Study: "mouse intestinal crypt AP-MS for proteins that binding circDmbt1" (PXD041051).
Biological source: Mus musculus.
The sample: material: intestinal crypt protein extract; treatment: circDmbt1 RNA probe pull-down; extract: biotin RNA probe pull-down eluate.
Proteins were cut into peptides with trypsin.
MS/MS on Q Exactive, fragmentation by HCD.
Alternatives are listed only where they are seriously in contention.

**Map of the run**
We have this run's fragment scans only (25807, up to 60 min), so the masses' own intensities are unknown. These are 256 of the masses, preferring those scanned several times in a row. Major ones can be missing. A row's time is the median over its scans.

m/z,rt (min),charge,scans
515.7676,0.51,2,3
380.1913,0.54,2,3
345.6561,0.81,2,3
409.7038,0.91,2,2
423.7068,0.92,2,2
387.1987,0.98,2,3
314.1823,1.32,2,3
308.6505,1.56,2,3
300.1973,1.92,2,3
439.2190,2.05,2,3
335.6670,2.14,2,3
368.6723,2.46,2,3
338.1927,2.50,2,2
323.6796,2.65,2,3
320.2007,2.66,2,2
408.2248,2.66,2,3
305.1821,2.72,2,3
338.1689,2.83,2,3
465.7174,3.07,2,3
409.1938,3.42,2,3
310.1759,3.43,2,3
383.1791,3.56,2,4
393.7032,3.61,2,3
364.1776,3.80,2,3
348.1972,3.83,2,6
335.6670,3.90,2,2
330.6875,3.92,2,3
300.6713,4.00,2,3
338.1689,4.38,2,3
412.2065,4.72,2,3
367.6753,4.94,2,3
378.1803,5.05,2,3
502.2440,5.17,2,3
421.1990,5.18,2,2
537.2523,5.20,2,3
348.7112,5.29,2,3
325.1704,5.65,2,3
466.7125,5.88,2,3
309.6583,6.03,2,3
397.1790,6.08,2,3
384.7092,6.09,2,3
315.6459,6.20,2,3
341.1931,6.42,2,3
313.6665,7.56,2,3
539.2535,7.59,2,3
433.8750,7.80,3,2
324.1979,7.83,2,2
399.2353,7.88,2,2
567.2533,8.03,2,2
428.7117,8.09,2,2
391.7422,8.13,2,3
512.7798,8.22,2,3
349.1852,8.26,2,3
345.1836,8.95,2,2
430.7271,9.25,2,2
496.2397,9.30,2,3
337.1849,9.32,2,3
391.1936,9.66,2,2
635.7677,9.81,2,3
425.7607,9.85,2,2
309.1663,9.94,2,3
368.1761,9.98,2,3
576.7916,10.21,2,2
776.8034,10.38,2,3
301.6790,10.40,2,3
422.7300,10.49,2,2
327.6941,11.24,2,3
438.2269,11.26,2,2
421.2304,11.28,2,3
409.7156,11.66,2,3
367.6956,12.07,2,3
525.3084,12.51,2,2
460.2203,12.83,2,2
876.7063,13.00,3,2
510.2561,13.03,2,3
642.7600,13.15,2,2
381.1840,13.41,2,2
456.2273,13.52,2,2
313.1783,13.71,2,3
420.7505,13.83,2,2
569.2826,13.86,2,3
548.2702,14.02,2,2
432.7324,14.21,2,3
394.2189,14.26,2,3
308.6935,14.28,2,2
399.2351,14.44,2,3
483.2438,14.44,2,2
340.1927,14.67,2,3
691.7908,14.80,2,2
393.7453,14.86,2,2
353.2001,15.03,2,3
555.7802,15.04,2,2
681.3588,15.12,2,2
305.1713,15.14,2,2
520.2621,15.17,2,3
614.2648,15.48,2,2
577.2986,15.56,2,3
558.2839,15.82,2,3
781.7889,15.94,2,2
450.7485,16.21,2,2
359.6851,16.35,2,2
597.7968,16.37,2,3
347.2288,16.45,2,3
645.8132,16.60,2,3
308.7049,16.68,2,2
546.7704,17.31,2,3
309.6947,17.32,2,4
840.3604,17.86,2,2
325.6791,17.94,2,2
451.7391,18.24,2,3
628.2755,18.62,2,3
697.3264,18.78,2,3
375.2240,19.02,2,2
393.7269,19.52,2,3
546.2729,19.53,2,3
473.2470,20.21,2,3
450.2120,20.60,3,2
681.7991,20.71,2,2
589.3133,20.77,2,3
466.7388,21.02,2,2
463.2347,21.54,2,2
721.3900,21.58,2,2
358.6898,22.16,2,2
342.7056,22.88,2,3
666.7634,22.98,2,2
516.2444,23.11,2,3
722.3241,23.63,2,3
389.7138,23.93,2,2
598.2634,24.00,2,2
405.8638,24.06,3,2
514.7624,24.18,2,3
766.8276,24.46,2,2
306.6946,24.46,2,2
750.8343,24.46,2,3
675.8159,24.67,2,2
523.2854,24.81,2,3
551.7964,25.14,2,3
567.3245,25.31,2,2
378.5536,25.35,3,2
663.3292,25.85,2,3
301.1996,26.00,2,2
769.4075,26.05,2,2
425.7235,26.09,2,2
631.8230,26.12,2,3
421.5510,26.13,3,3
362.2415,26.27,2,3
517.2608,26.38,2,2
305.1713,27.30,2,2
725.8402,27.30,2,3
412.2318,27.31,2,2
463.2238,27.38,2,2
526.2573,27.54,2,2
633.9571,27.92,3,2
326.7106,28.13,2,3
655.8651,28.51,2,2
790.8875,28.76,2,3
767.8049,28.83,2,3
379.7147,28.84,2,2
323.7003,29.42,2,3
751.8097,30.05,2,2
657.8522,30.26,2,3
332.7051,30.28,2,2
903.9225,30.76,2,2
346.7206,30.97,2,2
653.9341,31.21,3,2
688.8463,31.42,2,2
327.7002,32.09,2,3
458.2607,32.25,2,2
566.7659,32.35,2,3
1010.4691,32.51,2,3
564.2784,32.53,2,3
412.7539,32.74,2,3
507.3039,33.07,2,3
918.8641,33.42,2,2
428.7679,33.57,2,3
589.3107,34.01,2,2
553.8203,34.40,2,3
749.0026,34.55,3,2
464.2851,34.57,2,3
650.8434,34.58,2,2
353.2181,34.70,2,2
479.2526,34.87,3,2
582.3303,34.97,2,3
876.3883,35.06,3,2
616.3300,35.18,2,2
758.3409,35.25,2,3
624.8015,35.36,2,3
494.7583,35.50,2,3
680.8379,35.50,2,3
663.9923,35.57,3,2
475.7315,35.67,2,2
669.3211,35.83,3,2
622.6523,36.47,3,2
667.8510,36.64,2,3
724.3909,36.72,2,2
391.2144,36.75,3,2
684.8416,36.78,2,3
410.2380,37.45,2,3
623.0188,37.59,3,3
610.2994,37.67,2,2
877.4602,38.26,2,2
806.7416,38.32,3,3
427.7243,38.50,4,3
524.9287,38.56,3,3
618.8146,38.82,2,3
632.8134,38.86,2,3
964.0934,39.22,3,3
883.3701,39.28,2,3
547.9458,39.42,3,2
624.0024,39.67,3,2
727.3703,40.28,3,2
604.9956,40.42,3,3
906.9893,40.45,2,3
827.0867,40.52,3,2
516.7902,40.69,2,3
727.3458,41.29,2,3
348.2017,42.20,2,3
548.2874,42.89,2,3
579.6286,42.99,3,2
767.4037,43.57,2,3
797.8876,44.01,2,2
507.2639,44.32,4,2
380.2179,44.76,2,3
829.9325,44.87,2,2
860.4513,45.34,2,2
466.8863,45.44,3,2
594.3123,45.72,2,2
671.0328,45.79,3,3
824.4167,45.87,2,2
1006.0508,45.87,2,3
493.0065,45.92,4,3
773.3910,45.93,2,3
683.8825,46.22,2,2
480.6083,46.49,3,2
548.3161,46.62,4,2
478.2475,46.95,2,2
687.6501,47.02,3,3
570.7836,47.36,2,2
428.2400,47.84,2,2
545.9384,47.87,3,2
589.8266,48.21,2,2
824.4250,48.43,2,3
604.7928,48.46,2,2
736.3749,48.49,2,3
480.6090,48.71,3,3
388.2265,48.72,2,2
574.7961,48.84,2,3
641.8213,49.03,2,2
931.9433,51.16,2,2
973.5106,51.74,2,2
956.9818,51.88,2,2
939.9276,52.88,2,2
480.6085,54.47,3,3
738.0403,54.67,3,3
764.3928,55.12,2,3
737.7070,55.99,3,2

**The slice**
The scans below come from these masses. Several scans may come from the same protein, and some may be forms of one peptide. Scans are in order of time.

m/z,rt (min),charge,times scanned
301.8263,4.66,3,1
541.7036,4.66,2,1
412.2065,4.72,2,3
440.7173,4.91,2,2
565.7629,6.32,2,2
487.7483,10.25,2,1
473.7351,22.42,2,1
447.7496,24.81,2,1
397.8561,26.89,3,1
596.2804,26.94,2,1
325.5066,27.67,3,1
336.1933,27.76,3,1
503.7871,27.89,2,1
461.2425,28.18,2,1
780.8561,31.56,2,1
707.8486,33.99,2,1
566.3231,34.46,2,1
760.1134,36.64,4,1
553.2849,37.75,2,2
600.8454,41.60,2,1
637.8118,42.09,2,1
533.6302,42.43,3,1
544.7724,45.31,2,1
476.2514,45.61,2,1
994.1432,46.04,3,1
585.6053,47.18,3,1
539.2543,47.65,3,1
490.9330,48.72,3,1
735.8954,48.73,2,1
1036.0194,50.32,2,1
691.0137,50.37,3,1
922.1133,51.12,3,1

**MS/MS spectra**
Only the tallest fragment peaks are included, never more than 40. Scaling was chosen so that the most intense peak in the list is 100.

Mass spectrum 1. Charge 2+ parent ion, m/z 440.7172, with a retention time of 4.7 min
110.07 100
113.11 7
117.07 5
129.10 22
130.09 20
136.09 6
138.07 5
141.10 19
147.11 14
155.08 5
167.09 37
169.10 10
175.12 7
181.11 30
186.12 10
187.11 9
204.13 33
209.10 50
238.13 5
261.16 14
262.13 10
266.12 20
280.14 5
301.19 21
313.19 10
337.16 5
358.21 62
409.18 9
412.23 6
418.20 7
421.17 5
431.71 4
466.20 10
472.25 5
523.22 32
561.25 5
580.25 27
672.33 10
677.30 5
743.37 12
Labelled peaks:
147.11  y1 +K
204.13  y2 +G
301.19  y3 +P
672.33  y6 +AE(+57.02)N
743.37  y7 +A
209.10  b2 +HA
280.14  b3 +A
466.20  b4 +E(+57.02)
580.25  b5 +N
677.30  b6 +P
129.10  y1-H2O
130.09  y1-NH3
186.12  y2-H2O
187.11  y2-NH3
262.13  b3-H2O
181.11  a2
431.71  parent-H2O(2+)
155.08  internal PG
110.07  immonium H
Match: HAAE(+57.02)NPGK [low, 50%]; alternatively HAAENPGK(+57.02) [very low, 10%]

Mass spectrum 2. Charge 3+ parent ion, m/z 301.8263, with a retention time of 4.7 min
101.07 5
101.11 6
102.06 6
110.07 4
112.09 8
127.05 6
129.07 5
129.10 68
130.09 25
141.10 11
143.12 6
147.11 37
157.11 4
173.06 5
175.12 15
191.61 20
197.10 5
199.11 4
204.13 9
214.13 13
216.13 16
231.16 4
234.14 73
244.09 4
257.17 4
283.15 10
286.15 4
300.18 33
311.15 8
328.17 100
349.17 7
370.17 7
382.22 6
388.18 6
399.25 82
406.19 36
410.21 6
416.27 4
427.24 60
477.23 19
Labelled peaks:
147.11  y1 +K
234.14  y2 +S
349.17  y3 +D
406.19  y4 +G
477.23  y5 +A
214.13  b2 +RG
328.17  b3 +N
427.24  b4 +V
129.10  y1-H2O
130.09  y1-NH3
216.13  y2-H2O
388.18  y4-H2O
197.10  b2-NH3
311.15  b3-NH3
410.21  b4-NH3
300.18  a3
399.25  a4
101.07  internal AG-CO
129.07  internal AG
173.06  internal GD
244.09  internal AGD
101.11  immonium K
112.09  immonium R-NH3
Match: RGNVAGDSK [high, 99%]

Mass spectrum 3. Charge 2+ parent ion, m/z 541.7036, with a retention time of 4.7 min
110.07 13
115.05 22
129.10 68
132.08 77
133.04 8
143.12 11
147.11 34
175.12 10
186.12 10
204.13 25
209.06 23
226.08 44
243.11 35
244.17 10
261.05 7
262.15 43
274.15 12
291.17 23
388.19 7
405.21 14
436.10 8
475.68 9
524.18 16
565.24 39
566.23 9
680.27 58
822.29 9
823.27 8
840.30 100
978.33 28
Labelled peaks:
147.11  y1 +K
204.13  y2 +G
291.17  y3 +S
405.21  y4 +N
565.24  y5 +C(+57.02)
680.27  y6 +D
840.30  y7 +C(+57.02)
243.11  b2 +NQ
129.10  y1-H2O
186.12  y2-H2O
388.19  y4-NH3
822.29  y7-H2O
823.27  y7-NH3
475.68  y8-H2O(2+)
226.08  b2-NH3
436.10  internal C(+57.02)DC(+57.02)
133.04  immonium C(cam)
Match: NQC(+57.02)DC(+57.02)NSGK [high, 99%]

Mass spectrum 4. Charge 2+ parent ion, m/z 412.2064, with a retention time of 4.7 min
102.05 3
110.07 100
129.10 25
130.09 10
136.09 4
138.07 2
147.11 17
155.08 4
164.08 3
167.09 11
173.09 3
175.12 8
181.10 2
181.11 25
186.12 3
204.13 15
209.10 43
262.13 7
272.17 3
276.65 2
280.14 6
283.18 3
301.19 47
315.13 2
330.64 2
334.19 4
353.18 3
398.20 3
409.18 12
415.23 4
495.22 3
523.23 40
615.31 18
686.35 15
Labelled peaks:
147.11  y1 +K
204.13  y2 +G
301.19  y3 +P
415.23  y4 +N
615.31  y6 +AE
686.35  y7 +A
209.10  b2 +HA
280.14  b3 +A
409.18  b4 +E
523.23  b5 +N
129.10  y1-H2O
130.09  y1-NH3
186.12  y2-H2O
283.18  y3-H2O
398.20  y4-NH3
262.13  b3-H2O
330.64  b7-NH3(2+)
181.11  a2
155.08  internal PG
315.13  internal AEN
102.05  immonium E
110.07  immonium H
Match: HAAENPGK [high, 99%]

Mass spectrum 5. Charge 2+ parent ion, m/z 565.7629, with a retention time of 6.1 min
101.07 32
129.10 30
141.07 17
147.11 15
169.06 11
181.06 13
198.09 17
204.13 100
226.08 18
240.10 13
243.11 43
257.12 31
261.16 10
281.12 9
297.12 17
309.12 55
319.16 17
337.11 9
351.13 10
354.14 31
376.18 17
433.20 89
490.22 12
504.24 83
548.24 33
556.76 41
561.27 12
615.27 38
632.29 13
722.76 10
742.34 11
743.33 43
Labelled peaks: no assignments
Match: no reliable match

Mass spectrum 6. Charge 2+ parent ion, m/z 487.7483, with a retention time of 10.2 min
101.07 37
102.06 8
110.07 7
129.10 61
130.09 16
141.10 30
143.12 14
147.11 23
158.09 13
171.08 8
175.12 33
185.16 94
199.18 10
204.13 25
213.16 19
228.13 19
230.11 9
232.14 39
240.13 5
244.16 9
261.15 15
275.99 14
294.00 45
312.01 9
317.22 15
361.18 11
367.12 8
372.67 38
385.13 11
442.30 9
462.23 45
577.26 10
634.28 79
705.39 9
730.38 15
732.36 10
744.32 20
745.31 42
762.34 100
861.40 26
Labelled peaks:
175.12  y1 +R
232.14  y2 +G
361.18  y3 +E
462.23  y4 +T
577.26  y5 +D
634.28  y6 +G
762.34  y7 +Q
861.40  y8 +V
213.16  b2 +IV
158.09  y1-NH3
744.32  y7-H2O
745.31  y7-NH3
372.67  y7-H2O(2+)
185.16  a2
228.13  internal VQ
101.07  immonium Q
102.06  immonium E
Match: IVQGDTEGR [high, 99%]

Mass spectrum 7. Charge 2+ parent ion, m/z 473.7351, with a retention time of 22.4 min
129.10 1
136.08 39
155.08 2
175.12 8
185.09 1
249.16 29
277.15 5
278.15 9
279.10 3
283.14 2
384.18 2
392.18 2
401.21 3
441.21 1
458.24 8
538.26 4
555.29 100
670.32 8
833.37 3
Labelled peaks:
175.12  y1 +R
401.21  y3 +PE
458.24  y4 +G
555.29  y5 +P
278.15  y5(2+)
670.32  y6 +D
833.37  y7 +Y
277.15  b2 +LY
392.18  b3 +D
384.18  y3-NH3
441.21  y4-NH3
538.26  y5-NH3
249.16  a2
155.08  internal PG
279.10  internal YD
136.08  immonium Y
Match: LYDPGPER [high, 99%]

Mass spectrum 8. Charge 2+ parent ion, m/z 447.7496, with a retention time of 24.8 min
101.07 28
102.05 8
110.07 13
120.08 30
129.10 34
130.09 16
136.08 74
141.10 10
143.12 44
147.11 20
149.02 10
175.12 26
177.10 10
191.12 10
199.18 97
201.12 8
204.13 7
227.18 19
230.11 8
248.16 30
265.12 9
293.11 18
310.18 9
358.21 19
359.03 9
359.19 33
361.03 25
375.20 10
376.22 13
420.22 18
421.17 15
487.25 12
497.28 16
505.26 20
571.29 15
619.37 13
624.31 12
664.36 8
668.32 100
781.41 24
Labelled peaks:
147.11  y1 +K
248.16  y2 +T
376.22  y3 +Q
505.26  y4 +E
668.32  y5 +Y
781.41  y6 +L
227.18  b2 +LL
129.10  y1-H2O
130.09  y1-NH3
358.21  y3-H2O
359.19  y3-NH3
487.25  y4-H2O
199.18  a2
230.11  internal QT
265.12  internal YE-CO
293.11  internal YE
421.17  internal YEQ
101.07  immonium Q
102.05  immonium E
136.08  immonium Y
Match: LLYEQTK [high, 99%]

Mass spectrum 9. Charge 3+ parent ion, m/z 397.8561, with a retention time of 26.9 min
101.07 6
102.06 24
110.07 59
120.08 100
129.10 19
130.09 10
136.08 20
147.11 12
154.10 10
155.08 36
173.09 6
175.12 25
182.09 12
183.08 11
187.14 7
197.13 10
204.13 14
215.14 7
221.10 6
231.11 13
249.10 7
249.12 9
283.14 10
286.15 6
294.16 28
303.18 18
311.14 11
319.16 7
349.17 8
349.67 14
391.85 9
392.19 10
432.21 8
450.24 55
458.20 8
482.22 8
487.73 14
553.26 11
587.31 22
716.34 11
Labelled peaks:
175.12  y1 +R
303.18  y2 +Q
450.24  y3 +F
294.16  y4(2+) +H
716.34  y5 +E
432.21  y6(2+) +F
286.15  y2-NH3
349.67  y5-H2O(2+)
487.73  y7-H2O(2+)
182.09  b2-H2O
183.08  b2-NH3
311.14  b3-H2O
458.20  b4-H2O
101.07  a1
391.85  parent-H2O(3+)
102.06  immonium E
110.07  immonium H
120.08  immonium F
392.19  parent-H2O(3+)+i
Match: QAEFEHFQR [high, 99%]

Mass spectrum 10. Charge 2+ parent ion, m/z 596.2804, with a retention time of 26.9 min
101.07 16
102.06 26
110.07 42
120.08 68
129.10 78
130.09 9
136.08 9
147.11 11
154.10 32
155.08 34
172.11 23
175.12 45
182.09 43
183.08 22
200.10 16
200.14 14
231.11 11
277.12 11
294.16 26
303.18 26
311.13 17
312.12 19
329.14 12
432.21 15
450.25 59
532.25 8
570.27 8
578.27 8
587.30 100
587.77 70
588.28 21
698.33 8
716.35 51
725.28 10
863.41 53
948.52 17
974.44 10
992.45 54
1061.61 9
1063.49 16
Same neutral mass as scan 9, in a different charge state and at about the same time. Recurring here: that scan's y1, y2, y3, y4(2+), y5 and y6(2+).
Labelled peaks:
175.12  y1 +R
303.18  y2 +Q
450.25  y3 +F
587.30  y4 +H
294.16  y4(2+)
716.35  y5 +E
863.41  y6 +F
432.21  y6(2+)
992.45  y7 +E
1063.49  y8 +A
532.25  y8(2+)
200.10  b2 +QA
329.14  b3 +E
570.27  y4-NH3
974.44  y7-H2O
182.09  b2-H2O
183.08  b2-NH3
311.13  b3-H2O
312.12  b3-NH3
725.28  b6-NH3
101.07  a1
172.11  a2
587.77  parent-NH3(2+)
277.12  internal EF
102.06  immonium E
110.07  immonium H
120.08  immonium F
Match: QAEFEHFQR [high, 99%]

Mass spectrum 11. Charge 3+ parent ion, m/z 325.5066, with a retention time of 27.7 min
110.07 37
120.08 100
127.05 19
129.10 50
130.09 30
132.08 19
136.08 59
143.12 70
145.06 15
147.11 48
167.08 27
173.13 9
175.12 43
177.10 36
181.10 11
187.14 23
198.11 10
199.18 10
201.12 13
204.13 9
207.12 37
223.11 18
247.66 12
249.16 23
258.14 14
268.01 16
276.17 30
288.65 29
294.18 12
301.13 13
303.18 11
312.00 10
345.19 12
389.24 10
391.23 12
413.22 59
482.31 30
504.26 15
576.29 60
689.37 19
Labelled peaks:
175.12  y1 +R
276.17  y2 +T
413.22  y3 +H
207.12  y3(2+)
576.29  y4 +Y
288.65  y4(2+)
689.37  y5 +L
345.19  y5(2+)
198.11  y3-H2O(2+)
145.06  a2
258.14  a3
110.07  immonium H
136.08  immonium Y
Match: DGLLYHTR [high, 99%]

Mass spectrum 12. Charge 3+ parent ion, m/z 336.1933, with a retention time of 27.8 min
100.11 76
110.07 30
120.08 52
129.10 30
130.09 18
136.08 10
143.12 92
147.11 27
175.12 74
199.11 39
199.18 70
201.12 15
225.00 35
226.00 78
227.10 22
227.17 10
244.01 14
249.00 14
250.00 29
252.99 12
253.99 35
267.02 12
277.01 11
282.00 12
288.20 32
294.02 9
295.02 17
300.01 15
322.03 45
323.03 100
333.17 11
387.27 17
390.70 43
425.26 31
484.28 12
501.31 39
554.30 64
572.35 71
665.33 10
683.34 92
Labelled peaks:
175.12  y1 +R
288.20  y2 +L
425.26  y3 +H
554.30  y4 +E
683.34  y5 +E
390.70  y6(2+) +P
227.17  b2 +LL
665.33  y5-H2O
333.17  y5-H2O(2+)
199.18  a2
110.07  immonium H
Match: LLPEEHLR [high, 99%]

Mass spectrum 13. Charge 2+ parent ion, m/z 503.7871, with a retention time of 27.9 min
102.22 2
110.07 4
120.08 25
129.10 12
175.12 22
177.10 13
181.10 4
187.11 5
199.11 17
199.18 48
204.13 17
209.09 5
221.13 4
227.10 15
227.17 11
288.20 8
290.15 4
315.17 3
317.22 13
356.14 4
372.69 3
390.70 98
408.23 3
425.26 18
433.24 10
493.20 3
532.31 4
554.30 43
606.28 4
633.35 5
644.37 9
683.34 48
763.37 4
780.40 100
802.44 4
The same neutral mass as scan 12, at another charge and at about the same time. Recurring here: that scan's b2, y1, y2, y3, y4, y5 and y6(2+).
Labelled peaks:
175.12  y1 +R
288.20  y2 +L
425.26  y3 +H
554.30  y4 +E
683.34  y5 +E
780.40  y6 +P
390.70  y6(2+)
227.17  b2 +LL
408.23  y3-NH3
763.37  y6-NH3
199.18  a2
199.11  internal PE-CO
209.09  internal PE-H2O
227.10  internal PE
356.14  internal PEE
493.20  internal PEEH
606.28  internal PEEHL
110.07  immonium H
Match: LLPEEHLR [high, 99%]

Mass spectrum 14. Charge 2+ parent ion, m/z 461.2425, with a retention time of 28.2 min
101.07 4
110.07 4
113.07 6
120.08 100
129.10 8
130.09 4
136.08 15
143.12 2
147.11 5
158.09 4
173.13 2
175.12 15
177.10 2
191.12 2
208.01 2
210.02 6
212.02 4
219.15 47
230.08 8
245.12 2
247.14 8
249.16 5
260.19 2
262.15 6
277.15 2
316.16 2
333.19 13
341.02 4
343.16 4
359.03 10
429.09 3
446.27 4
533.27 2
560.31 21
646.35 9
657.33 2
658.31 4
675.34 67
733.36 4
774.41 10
Labelled peaks:
175.12  y1 +R
262.15  y2 +S
333.19  y3 +A
446.27  y4 +I
560.31  y5 +N
675.34  y6 +D
774.41  y7 +V
247.14  b2 +FV
158.09  y1-NH3
245.12  y2-NH3
316.16  y3-NH3
657.33  y6-H2O
658.31  y6-NH3
219.15  a2
230.08  internal DN
343.16  internal DNI
120.08  immonium F
Match: FVDNIASR [high, 99%]

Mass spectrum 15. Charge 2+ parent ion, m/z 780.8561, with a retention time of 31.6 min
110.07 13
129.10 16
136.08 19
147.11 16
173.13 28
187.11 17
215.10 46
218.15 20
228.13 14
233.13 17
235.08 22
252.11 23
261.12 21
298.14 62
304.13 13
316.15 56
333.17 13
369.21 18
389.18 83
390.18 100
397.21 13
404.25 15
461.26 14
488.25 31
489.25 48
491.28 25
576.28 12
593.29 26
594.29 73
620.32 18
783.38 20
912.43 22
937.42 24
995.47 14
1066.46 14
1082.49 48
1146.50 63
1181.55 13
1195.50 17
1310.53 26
Labelled peaks:
147.11  y1 +K
218.15  y2 +A
404.25  y4 +SV
491.28  y5 +S
620.32  y6 +E
783.38  y7 +Y
912.43  y8 +E
1146.50  y10 +SM(+15.99)
215.10  b2 +VD
316.15  b3 +T
129.10  y1-H2O
995.47  y9-CH4SO
1082.49  y10-CH4SO
298.14  b3-H2O
397.21  b4-H2O
187.11  a2
136.08  immonium Y
Match: VDTVSM(+15.99)EYESSVAK [high, 99%]

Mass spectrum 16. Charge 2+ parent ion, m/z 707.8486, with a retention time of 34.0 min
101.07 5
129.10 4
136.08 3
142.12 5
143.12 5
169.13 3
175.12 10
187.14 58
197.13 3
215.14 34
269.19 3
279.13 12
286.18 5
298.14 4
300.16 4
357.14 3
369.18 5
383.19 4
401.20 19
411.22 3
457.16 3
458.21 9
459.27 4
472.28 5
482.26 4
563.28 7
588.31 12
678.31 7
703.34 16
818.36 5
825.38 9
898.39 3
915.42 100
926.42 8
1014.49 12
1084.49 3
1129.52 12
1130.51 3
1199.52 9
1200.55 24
Labelled peaks:
175.12  y1 +R
459.27  y4 +VQG
588.31  y5 +E
703.34  y6 +D
818.36  y7 +D
915.42  y8 +P
458.21  y8(2+)
1014.49  y9 +V
1129.52  y10 +D
1200.55  y11 +A
215.14  b2 +TL
286.18  b3 +A
401.20  b4 +D
898.39  y8-NH3
197.13  b2-H2O
383.19  b4-H2O
482.26  b5-H2O
187.14  a2
300.16  internal LAD
457.16  internal PDDE
101.07  immonium Q
Match: TLADVPDDEVQGR [fairly high, 90%]

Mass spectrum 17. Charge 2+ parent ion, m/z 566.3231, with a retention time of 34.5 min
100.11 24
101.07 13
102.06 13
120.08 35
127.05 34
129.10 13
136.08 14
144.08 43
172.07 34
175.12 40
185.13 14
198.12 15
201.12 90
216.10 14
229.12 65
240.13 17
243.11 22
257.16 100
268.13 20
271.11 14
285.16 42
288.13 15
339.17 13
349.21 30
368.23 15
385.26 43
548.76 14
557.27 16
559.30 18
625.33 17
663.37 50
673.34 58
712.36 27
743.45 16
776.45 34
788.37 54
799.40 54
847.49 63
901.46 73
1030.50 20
Labelled peaks:
349.21  y3 +TTK
663.37  y6 +SQV
776.45  y7 +I
847.49  y8 +A
172.07  b1 +(+57.02)-N
285.16  b2 +L
129.10  y1-H2O
559.30  y5-NH3
268.13  b2-NH3
339.17  b3-NH3
144.08  a1
257.16  a2
101.07  immonium Q
Match: (+57.02)-NLAISQVTTK [low, 55%]

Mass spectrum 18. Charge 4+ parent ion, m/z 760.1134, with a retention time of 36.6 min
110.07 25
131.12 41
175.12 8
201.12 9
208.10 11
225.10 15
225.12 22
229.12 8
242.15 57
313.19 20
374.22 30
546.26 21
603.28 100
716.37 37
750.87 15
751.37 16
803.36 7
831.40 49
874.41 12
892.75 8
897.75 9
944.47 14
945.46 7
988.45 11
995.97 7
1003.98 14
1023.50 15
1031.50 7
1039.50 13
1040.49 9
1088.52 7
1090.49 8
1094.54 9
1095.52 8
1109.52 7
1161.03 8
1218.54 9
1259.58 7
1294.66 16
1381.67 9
Labelled peaks:
175.12  y1 +R
374.22  y4 +AAG
546.26  y6 +GD
603.28  y7 +G
716.37  y8 +L
831.40  y9 +D
944.47  y10 +L
1031.50  y11 +S
1088.52  y12 +G
1259.58  y14 +GN
242.15  b2 +LQ
313.19  b3 +A
1040.49  b10
1003.98  b20(2+)
225.12  b2-NH3
1095.52  b22-NH3(2+)
201.12  internal SL
229.12  internal LD
Match: LQAALDNE(+57.02)AGGRPAMEPGNGSLDLGGDAAGR [very low, 15%]; alternatively LQAALDNEAGGRPAME(+57.02)PGNGSLDLGGDAAGR [very low, 10%]; alternatively LQAALDNEAGGRPAM(+57.02)EPGNGSLDLGGDAAGR [very low, 10%]

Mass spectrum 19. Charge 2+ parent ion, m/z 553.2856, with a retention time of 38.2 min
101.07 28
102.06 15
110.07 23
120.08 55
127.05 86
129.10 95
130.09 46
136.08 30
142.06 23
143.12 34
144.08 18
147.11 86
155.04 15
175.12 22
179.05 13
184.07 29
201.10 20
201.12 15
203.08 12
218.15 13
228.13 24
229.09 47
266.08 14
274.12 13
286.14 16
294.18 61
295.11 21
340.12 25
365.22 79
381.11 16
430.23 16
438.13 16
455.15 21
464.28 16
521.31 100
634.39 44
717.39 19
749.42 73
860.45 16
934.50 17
Labelled peaks:
147.11  y1 +K
294.18  y2 +F
365.22  y3 +A
464.28  y4 +V
521.31  y5 +G
634.39  y6 +L
749.42  y7 +D
934.50  y9 +GQ
229.09  b2 +(+57.02)-NG
129.10  y1-H2O
130.09  y1-NH3
860.45  y8-NH3
340.12  b3-NH3
455.15  b4-NH3
144.08  a1
201.10  a2
228.13  internal GVA
286.14  internal DLG
101.07  immonium Q
120.08  immonium F
Match: (+57.02)-NGQDLGVAFK [medium, 75%]

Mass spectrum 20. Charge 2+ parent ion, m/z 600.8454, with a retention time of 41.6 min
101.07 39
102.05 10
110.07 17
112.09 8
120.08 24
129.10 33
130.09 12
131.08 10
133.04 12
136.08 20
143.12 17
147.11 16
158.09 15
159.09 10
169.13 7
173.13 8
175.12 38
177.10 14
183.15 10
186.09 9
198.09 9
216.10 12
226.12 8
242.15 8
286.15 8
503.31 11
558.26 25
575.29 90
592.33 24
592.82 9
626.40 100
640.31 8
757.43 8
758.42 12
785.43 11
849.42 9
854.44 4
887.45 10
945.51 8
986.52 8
Labelled peaks:
175.12  y1 +R
626.40  y5
945.51  y8 +GFD
575.29  b5
785.43  b7 +PI
158.09  y1-NH3
286.15  y2-NH3
558.26  b5-NH3
757.43  a7
592.33  parent-NH3(2+)
242.15  internal LQ
101.07  immonium Q
112.09  immonium R-NH3
120.08  immonium F
Match: RVGFDPILQR [fairly high, 90%]

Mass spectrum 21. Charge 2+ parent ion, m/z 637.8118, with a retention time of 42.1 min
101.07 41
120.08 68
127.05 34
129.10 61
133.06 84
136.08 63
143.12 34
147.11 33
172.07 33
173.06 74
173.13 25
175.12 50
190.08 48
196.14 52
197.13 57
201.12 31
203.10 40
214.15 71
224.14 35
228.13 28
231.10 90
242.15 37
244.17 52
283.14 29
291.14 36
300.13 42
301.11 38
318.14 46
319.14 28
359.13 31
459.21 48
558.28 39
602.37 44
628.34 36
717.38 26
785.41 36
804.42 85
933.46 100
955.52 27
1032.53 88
Labelled peaks:
133.06  y1 +N
190.08  y2 +G
318.14  y3 +Q
231.10  b2 +TE
459.21  b4 +LD
558.28  b5 +V
172.07  y2-H2O
173.06  y2-NH3
300.13  y3-H2O
301.11  y3-NH3
203.10  a2
101.07  immonium Q
Match: TELDVVGGSVQGN [high, 99%]

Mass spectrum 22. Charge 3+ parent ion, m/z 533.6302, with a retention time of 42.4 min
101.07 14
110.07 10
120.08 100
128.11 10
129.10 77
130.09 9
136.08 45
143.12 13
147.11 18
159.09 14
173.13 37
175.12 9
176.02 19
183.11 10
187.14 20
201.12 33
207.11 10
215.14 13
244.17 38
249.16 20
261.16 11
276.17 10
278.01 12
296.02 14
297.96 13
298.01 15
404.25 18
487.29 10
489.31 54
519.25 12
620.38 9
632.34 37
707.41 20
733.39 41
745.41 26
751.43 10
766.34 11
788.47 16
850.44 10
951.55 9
Labelled peaks:
147.11  y1 +K
244.17  y2 +P
707.41  y6
745.41  b7
129.10  y1-H2O
130.09  y1-NH3
120.08  immonium F
Match: KVSLTTDFSTFKPK [fairly high, 90%]

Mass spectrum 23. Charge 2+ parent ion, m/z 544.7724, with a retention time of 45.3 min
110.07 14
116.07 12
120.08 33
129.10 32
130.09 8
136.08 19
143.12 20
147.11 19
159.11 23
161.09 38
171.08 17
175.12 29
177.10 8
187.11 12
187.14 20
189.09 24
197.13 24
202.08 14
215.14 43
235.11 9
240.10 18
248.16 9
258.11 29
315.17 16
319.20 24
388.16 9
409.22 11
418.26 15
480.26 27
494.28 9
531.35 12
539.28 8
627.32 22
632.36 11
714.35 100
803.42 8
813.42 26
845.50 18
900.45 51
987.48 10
Labelled peaks:
175.12  y1 +R
409.22  y3 +SF
480.26  y4 +A
627.32  y5 +F
714.35  y6 +S
813.42  y7 +V
900.45  y8 +S
987.48  y9 +S
189.09  b2 +TS
171.08  b2-H2O
258.11  b3-H2O
161.09  a2
159.11  internal SV-CO
187.11  internal SV
235.11  internal SF
120.08  immonium F
Match: TSSVSFASFR [high, 99%]

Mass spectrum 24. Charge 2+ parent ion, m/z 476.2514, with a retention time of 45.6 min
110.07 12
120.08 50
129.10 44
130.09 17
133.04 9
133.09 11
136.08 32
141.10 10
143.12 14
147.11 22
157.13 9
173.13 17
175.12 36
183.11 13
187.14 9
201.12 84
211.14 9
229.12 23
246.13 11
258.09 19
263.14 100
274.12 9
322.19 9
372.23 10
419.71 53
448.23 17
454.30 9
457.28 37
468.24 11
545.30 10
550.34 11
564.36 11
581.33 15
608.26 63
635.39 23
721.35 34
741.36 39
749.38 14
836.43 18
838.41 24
Labelled peaks:
147.11  y1 +K
468.24  y4 +SSF
581.33  y5 +L
741.36  y6 +C(+57.02)
838.41  y7 +P
419.71  y7(2+)
211.14  b2 +IP
129.10  y1-H2O
130.09  y1-NH3
120.08  immonium F
133.04  immonium C(cam)
Match: IPC(+57.02)LSSFK [high, 99%]

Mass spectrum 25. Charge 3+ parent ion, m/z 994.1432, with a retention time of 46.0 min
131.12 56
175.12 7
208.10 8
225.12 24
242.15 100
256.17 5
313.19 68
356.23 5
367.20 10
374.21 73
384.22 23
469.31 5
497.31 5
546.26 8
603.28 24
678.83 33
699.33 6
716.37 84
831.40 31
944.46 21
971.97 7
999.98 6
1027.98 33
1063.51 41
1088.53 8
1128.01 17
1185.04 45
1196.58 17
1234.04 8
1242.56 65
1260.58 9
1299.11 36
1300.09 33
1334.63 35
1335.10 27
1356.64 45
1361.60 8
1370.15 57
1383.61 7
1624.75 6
Labelled peaks:
175.12  y1 +R
374.21  y4 +AAG
546.26  y6 +GD
603.28  y7 +G
716.37  y8 +L
831.40  y9 +D
944.46  y10 +L
1088.53  y12 +GS
1356.64  y15 +PGN
678.83  y15(2+)
1027.98  y22(2+)
1063.51  y23(2+) +A
1128.01  y24(2+) +E
1185.04  y25(2+) +N
1242.56  y26(2+) +D
1299.11  y27(2+) +L
1334.63  y28(2+) +A
1370.15  y29(2+) +A
242.15  b2 +LQ
313.19  b3 +A
384.22  b4 +A
497.31  b5 +L
1196.58  b12
1624.75  b16
1234.04  y26-NH3(2+)
225.12  b2-NH3
367.20  b4-NH3
356.23  a4
256.17  internal AAL
Match: LQAALDNEAGGRPAMEPGNGSLDLGGDAAGR [high, 99%]

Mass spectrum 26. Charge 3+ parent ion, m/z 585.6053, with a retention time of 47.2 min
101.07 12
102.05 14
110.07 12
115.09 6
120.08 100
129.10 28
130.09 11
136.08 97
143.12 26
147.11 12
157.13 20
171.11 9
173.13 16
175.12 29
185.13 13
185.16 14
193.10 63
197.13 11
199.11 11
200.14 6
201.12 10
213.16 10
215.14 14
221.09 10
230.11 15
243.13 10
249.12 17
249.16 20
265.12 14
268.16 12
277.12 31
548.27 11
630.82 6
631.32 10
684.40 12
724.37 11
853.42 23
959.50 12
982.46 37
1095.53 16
Labelled peaks:
175.12  y1 +R
724.37  y5
853.42  y6 +E
982.46  y7 +E
1095.53  y8 +I
548.27  y8(2+)
221.09  b2 +GY
193.10  a2
215.14  internal IE-CO
243.13  internal IE
249.12  internal FE-CO
277.12  internal FE
102.05  immonium E
120.08  immonium F
136.08  immonium Y
Match: GYFEYIEENK(+57.02)YSR [medium, 65%]; alternatively GYFEYIEE(+57.02)NKYSR [very low, 5%]

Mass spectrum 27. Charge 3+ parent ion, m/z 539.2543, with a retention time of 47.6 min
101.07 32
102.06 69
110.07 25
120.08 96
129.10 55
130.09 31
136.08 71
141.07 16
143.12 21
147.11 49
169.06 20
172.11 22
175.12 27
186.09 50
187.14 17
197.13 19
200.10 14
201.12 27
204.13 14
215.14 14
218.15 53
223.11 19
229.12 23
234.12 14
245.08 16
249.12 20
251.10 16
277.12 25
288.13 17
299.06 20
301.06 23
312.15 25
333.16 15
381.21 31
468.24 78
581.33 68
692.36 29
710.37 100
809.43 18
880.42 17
Labelled peaks:
147.11  y1 +K
218.15  y2 +A
381.21  y3 +Y
468.24  y4 +S
581.33  y5 +L
710.37  y6 +E
809.43  y7 +V
186.09  b2 +AN
333.16  b3 +F
129.10  y1-H2O
130.09  y1-NH3
201.12  y2-NH3
692.36  y6-H2O
169.06  b2-NH3
223.11  internal SY-CO
229.12  internal EV
245.08  internal DE
249.12  internal FE-CO
251.10  internal SY
277.12  internal FE
102.06  immonium E
120.08  immonium F
136.08  immonium Y
Match: ANFETDEVELSYAK [high, 99%]

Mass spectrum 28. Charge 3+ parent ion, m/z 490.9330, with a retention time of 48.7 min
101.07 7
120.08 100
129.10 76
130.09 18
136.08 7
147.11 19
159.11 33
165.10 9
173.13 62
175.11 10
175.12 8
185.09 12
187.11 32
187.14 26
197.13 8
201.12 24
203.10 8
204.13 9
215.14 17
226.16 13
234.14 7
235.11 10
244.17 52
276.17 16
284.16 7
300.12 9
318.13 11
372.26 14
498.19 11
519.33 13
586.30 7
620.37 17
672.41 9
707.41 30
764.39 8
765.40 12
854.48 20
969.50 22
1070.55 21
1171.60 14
Against scan 22, the neutral mass is about 128.09 Da lighter. Shared peaks include scan 22's y1, y2 and y6.
Labelled peaks:
147.11  y1 +K
244.17  y2 +P
372.26  y3 +K
519.33  y4 +F
620.37  y5 +T
707.41  y6 +S
854.48  y7 +F
969.50  y8 +D
1070.55  y9 +T
1171.60  y10 +T
586.30  y10(2+)
187.11  b2 +VS
129.10  y1-H2O
130.09  y1-NH3
226.16  y2-H2O
159.11  a2
173.13  internal SL-CO
175.11  internal TT-CO
185.09  internal TT-H2O
187.14  internal LT-CO
197.13  internal LT-H2O
201.12  internal SL
203.10  internal TT
215.14  internal LT
235.11  internal FS
276.17  internal FK
120.08  immonium F
Match: VSLTTDFSTFKPK [high, 99%]

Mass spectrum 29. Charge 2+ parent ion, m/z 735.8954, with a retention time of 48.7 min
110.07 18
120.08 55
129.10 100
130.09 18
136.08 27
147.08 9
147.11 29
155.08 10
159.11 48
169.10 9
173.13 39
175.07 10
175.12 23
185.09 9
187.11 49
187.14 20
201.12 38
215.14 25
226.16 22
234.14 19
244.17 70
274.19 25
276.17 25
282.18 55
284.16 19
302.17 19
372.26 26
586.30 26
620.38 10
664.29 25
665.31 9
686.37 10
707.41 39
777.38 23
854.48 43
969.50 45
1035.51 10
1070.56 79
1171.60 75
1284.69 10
Same neutral mass as scan 28, at another charge and at about the same time. Recurring here: that scan's y3, y5, y6, y7, y8, y9, y10 and y10(2+).
Labelled peaks:
147.11  y1 +K
244.17  y2 +P
372.26  y3 +K
620.38  y5 +TF
707.41  y6 +S
854.48  y7 +F
969.50  y8 +D
1070.56  y9 +T
1171.60  y10 +T
586.30  y10(2+)
1284.69  y11 +L
686.37  y12(2+) +S
187.11  b2 +VS
129.10  y1-H2O
130.09  y1-NH3
226.16  y2-H2O
169.10  b2-H2O
282.18  b3-H2O
159.11  a2
173.13  internal SL-CO
187.14  internal LT-CO
201.12  internal SL
215.14  internal LT
276.17  internal FK
284.16  internal SLT-H2O
302.17  internal SLT
120.08  immonium F
Match: VSLTTDFSTFKPK [high, 99%]

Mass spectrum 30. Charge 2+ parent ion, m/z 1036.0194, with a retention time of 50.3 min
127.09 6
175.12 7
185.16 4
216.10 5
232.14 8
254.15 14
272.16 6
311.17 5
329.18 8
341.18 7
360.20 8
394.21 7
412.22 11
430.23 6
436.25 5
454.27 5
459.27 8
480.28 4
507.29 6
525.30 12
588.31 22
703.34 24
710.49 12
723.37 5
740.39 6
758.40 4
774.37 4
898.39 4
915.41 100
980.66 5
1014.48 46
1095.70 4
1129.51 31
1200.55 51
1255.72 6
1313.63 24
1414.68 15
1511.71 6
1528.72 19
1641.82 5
Relative to scan 16, this peptide measures about 656.34 Da heavier. The peaks in common include scan 16's y1, y4, y5, y6, y8, y9, y10 and y11.
Labelled peaks:
175.12  y1 +R
232.14  y2 +G
360.20  y3 +Q
459.27  y4 +V
588.31  y5 +E
703.34  y6 +D
915.41  y8 +PD
1014.48  y9 +V
1129.51  y10 +D
1200.55  y11 +A
1313.63  y12 +L
1414.68  y13 +T
1528.72  y14 +N
1641.82  y15 +L
272.16  b3 +ASL
329.18  b4 +G
430.23  b5 +T
758.40  b8 +LNT
898.39  y8-NH3
1511.71  y14-NH3
254.15  b3-H2O
311.17  b4-H2O
412.22  b5-H2O
525.30  b6-H2O
740.39  b8-H2O
216.10  internal NT
Match: ASLGTLNTLADVPDDEVQGR [high, 99%]

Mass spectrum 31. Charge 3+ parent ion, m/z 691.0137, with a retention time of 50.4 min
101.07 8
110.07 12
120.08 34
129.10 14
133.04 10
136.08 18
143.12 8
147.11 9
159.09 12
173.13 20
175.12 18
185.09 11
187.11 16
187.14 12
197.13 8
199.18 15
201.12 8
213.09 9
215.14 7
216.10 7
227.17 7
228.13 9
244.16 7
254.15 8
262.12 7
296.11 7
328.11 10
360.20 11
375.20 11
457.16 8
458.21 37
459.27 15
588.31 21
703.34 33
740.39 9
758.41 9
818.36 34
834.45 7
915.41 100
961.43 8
The same neutral mass as scan 30, at another charge and at about the same time. Shared peaks include scan 30's b8, y1, y3, y4, y5, y6 and y8.
Labelled peaks:
175.12  y1 +R
360.20  y3 +QG
459.27  y4 +V
588.31  y5 +E
703.34  y6 +D
818.36  y7 +D
915.41  y8 +P
458.21  y8(2+)
758.41  b8
254.15  b3-H2O
740.39  b8-H2O
244.16  a3
173.13  internal SL-CO
185.09  internal PD-CO
187.14  internal TL-CO
197.13  internal VP
201.12  internal SL
213.09  internal PD
215.14  internal TL
216.10  internal NT
228.13  internal LN
328.11  internal PDD
457.16  internal PDDE
101.07  immonium Q
Match: ASLGTLNTLADVPDDEVQGR [fairly high, 90%]

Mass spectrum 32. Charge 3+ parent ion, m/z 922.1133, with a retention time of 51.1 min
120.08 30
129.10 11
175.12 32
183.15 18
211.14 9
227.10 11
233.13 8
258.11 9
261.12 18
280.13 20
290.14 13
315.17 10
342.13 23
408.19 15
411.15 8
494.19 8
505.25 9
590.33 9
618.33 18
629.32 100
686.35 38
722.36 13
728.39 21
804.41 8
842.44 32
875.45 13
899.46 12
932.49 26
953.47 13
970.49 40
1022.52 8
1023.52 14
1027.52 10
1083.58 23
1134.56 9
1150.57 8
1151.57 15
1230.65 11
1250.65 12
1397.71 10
Labelled peaks:
175.12  y1 +R
290.14  y2 +D
629.32  y5 +PLE
728.39  y6 +V
842.44  y7 +N
970.49  y8 +Q
1083.58  y9 +I
1230.65  y10 +F
315.17  b2 +(+57.02)-EK
932.49  b7
953.47  y8-NH3
183.15  internal PI-CO
211.14  internal PI
227.10  internal PE
233.13  internal PY-CO
261.12  internal PY
342.13  internal PED
408.19  internal PYF
505.25  internal PYFP
618.33  internal PYFPI
120.08  immonium F
Match: (+57.02)-EKPYFPIPEDC(+57.02)TFIQNVPLEDR [low, 45%]; alternatively E(+57.02)KPYFPIPEDC(+57.02)TFIQNVPLEDR [very low, 15%]; alternatively EK(+57.02)PYFPIPEDC(+57.02)TFIQNVPLEDR [very low, 5%]

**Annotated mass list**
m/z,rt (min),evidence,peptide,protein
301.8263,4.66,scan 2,RGNVAGDSK,Eef1a1
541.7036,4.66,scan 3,NQC(+57.02)DC(+57.02)NSGK,B4galnt2
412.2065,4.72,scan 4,HAAENPGK,Hnrnpu
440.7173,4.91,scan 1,HAAE(+57.02)NPGK (only a guess),"Hnrnpu, if the peptide is right"
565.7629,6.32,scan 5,unknown,-
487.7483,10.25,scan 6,IVQGDTEGR,Cdh17
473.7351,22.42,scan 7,LYDPGPER,B4galnt2
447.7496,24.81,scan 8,LLYEQTK,B4galnt2
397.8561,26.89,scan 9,QAEFEHFQR,B4galnt2
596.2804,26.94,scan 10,QAEFEHFQR,B4galnt2
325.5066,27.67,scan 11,DGLLYHTR,Cdh17
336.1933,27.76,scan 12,LLPEEHLR,B4galnt2
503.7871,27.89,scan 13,LLPEEHLR,B4galnt2
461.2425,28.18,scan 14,FVDNIASR,Mrps27
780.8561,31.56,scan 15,VDTVSM(+15.99)EYESSVAK,B4galnt2
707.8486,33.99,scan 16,TLADVPDDEVQGR,B4galnt2
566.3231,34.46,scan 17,(+57.02)-NLAISQVTTK (uncertain),"B4galnt2, if the peptide is right"
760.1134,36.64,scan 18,LQAALDNE(+57.02)AGGRPAMEPGNGSLDLGGDAAGR (only a guess),"Hnrnpu, if the peptide is right"
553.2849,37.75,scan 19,(+57.02)-NGQDLGVAFK (uncertain),"Hnrnpu, if the peptide is right"
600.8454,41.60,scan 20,RVGFDPILQR,B4galnt2
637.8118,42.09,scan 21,TELDVVGGSVQGN,B4galnt2
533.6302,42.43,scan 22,KVSLTTDFSTFKPK,B4galnt2
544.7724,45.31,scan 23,TSSVSFASFR,B4galnt2
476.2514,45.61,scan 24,IPC(+57.02)LSSFK,Ddx20
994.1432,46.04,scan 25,LQAALDNEAGGRPAMEPGNGSLDLGGDAAGR,Hnrnpu
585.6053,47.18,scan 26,GYFEYIEENK(+57.02)YSR (uncertain),"Hnrnpu, if the peptide is right"
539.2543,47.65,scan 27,ANFETDEVELSYAK,Hnrnpu
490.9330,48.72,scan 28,VSLTTDFSTFKPK,B4galnt2
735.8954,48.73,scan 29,VSLTTDFSTFKPK,B4galnt2
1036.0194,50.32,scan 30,ASLGTLNTLADVPDDEVQGR,B4galnt2
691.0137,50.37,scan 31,ASLGTLNTLADVPDDEVQGR,B4galnt2
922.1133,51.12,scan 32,(+57.02)-EKPYFPIPEDC(+57.02)TFIQNVPLEDR (only a guess),"Hnrnpu, if the peptide is right"

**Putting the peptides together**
- Scans 3, 7, 8, 9, 10, 12, 13, 15, 16, 20, 21, 22, 23, 28, 29, 30 and 31: 13 peptides of Beta-1,4 N-acetylgalactosaminyltransferase 2 (B4galnt2, Q09199). These scans cover residues 2-11, 34-47, 60-67, 81-89, 113-121, 175-194, 228-241, 254-261, 365-377, 383-389 and 429-438 of its 510 residues. Scan 17 may belong here too.
- Scans 4, 25 and 27: 3 peptides of Heterogeneous nuclear ribonucleoprotein U (Hnrnpu, Q8VEK3). These scans cover residues 38-68, 386-399 and 493-500 of its 800 residues. Scans 1, 18, 19, 26 and 32 may belong here too.
- Scans 6 and 11: 2 peptides of Cadherin-17 (Cdh17, Q9R100). These scans cover residues 74-81 and 490-498 of its 827 residues.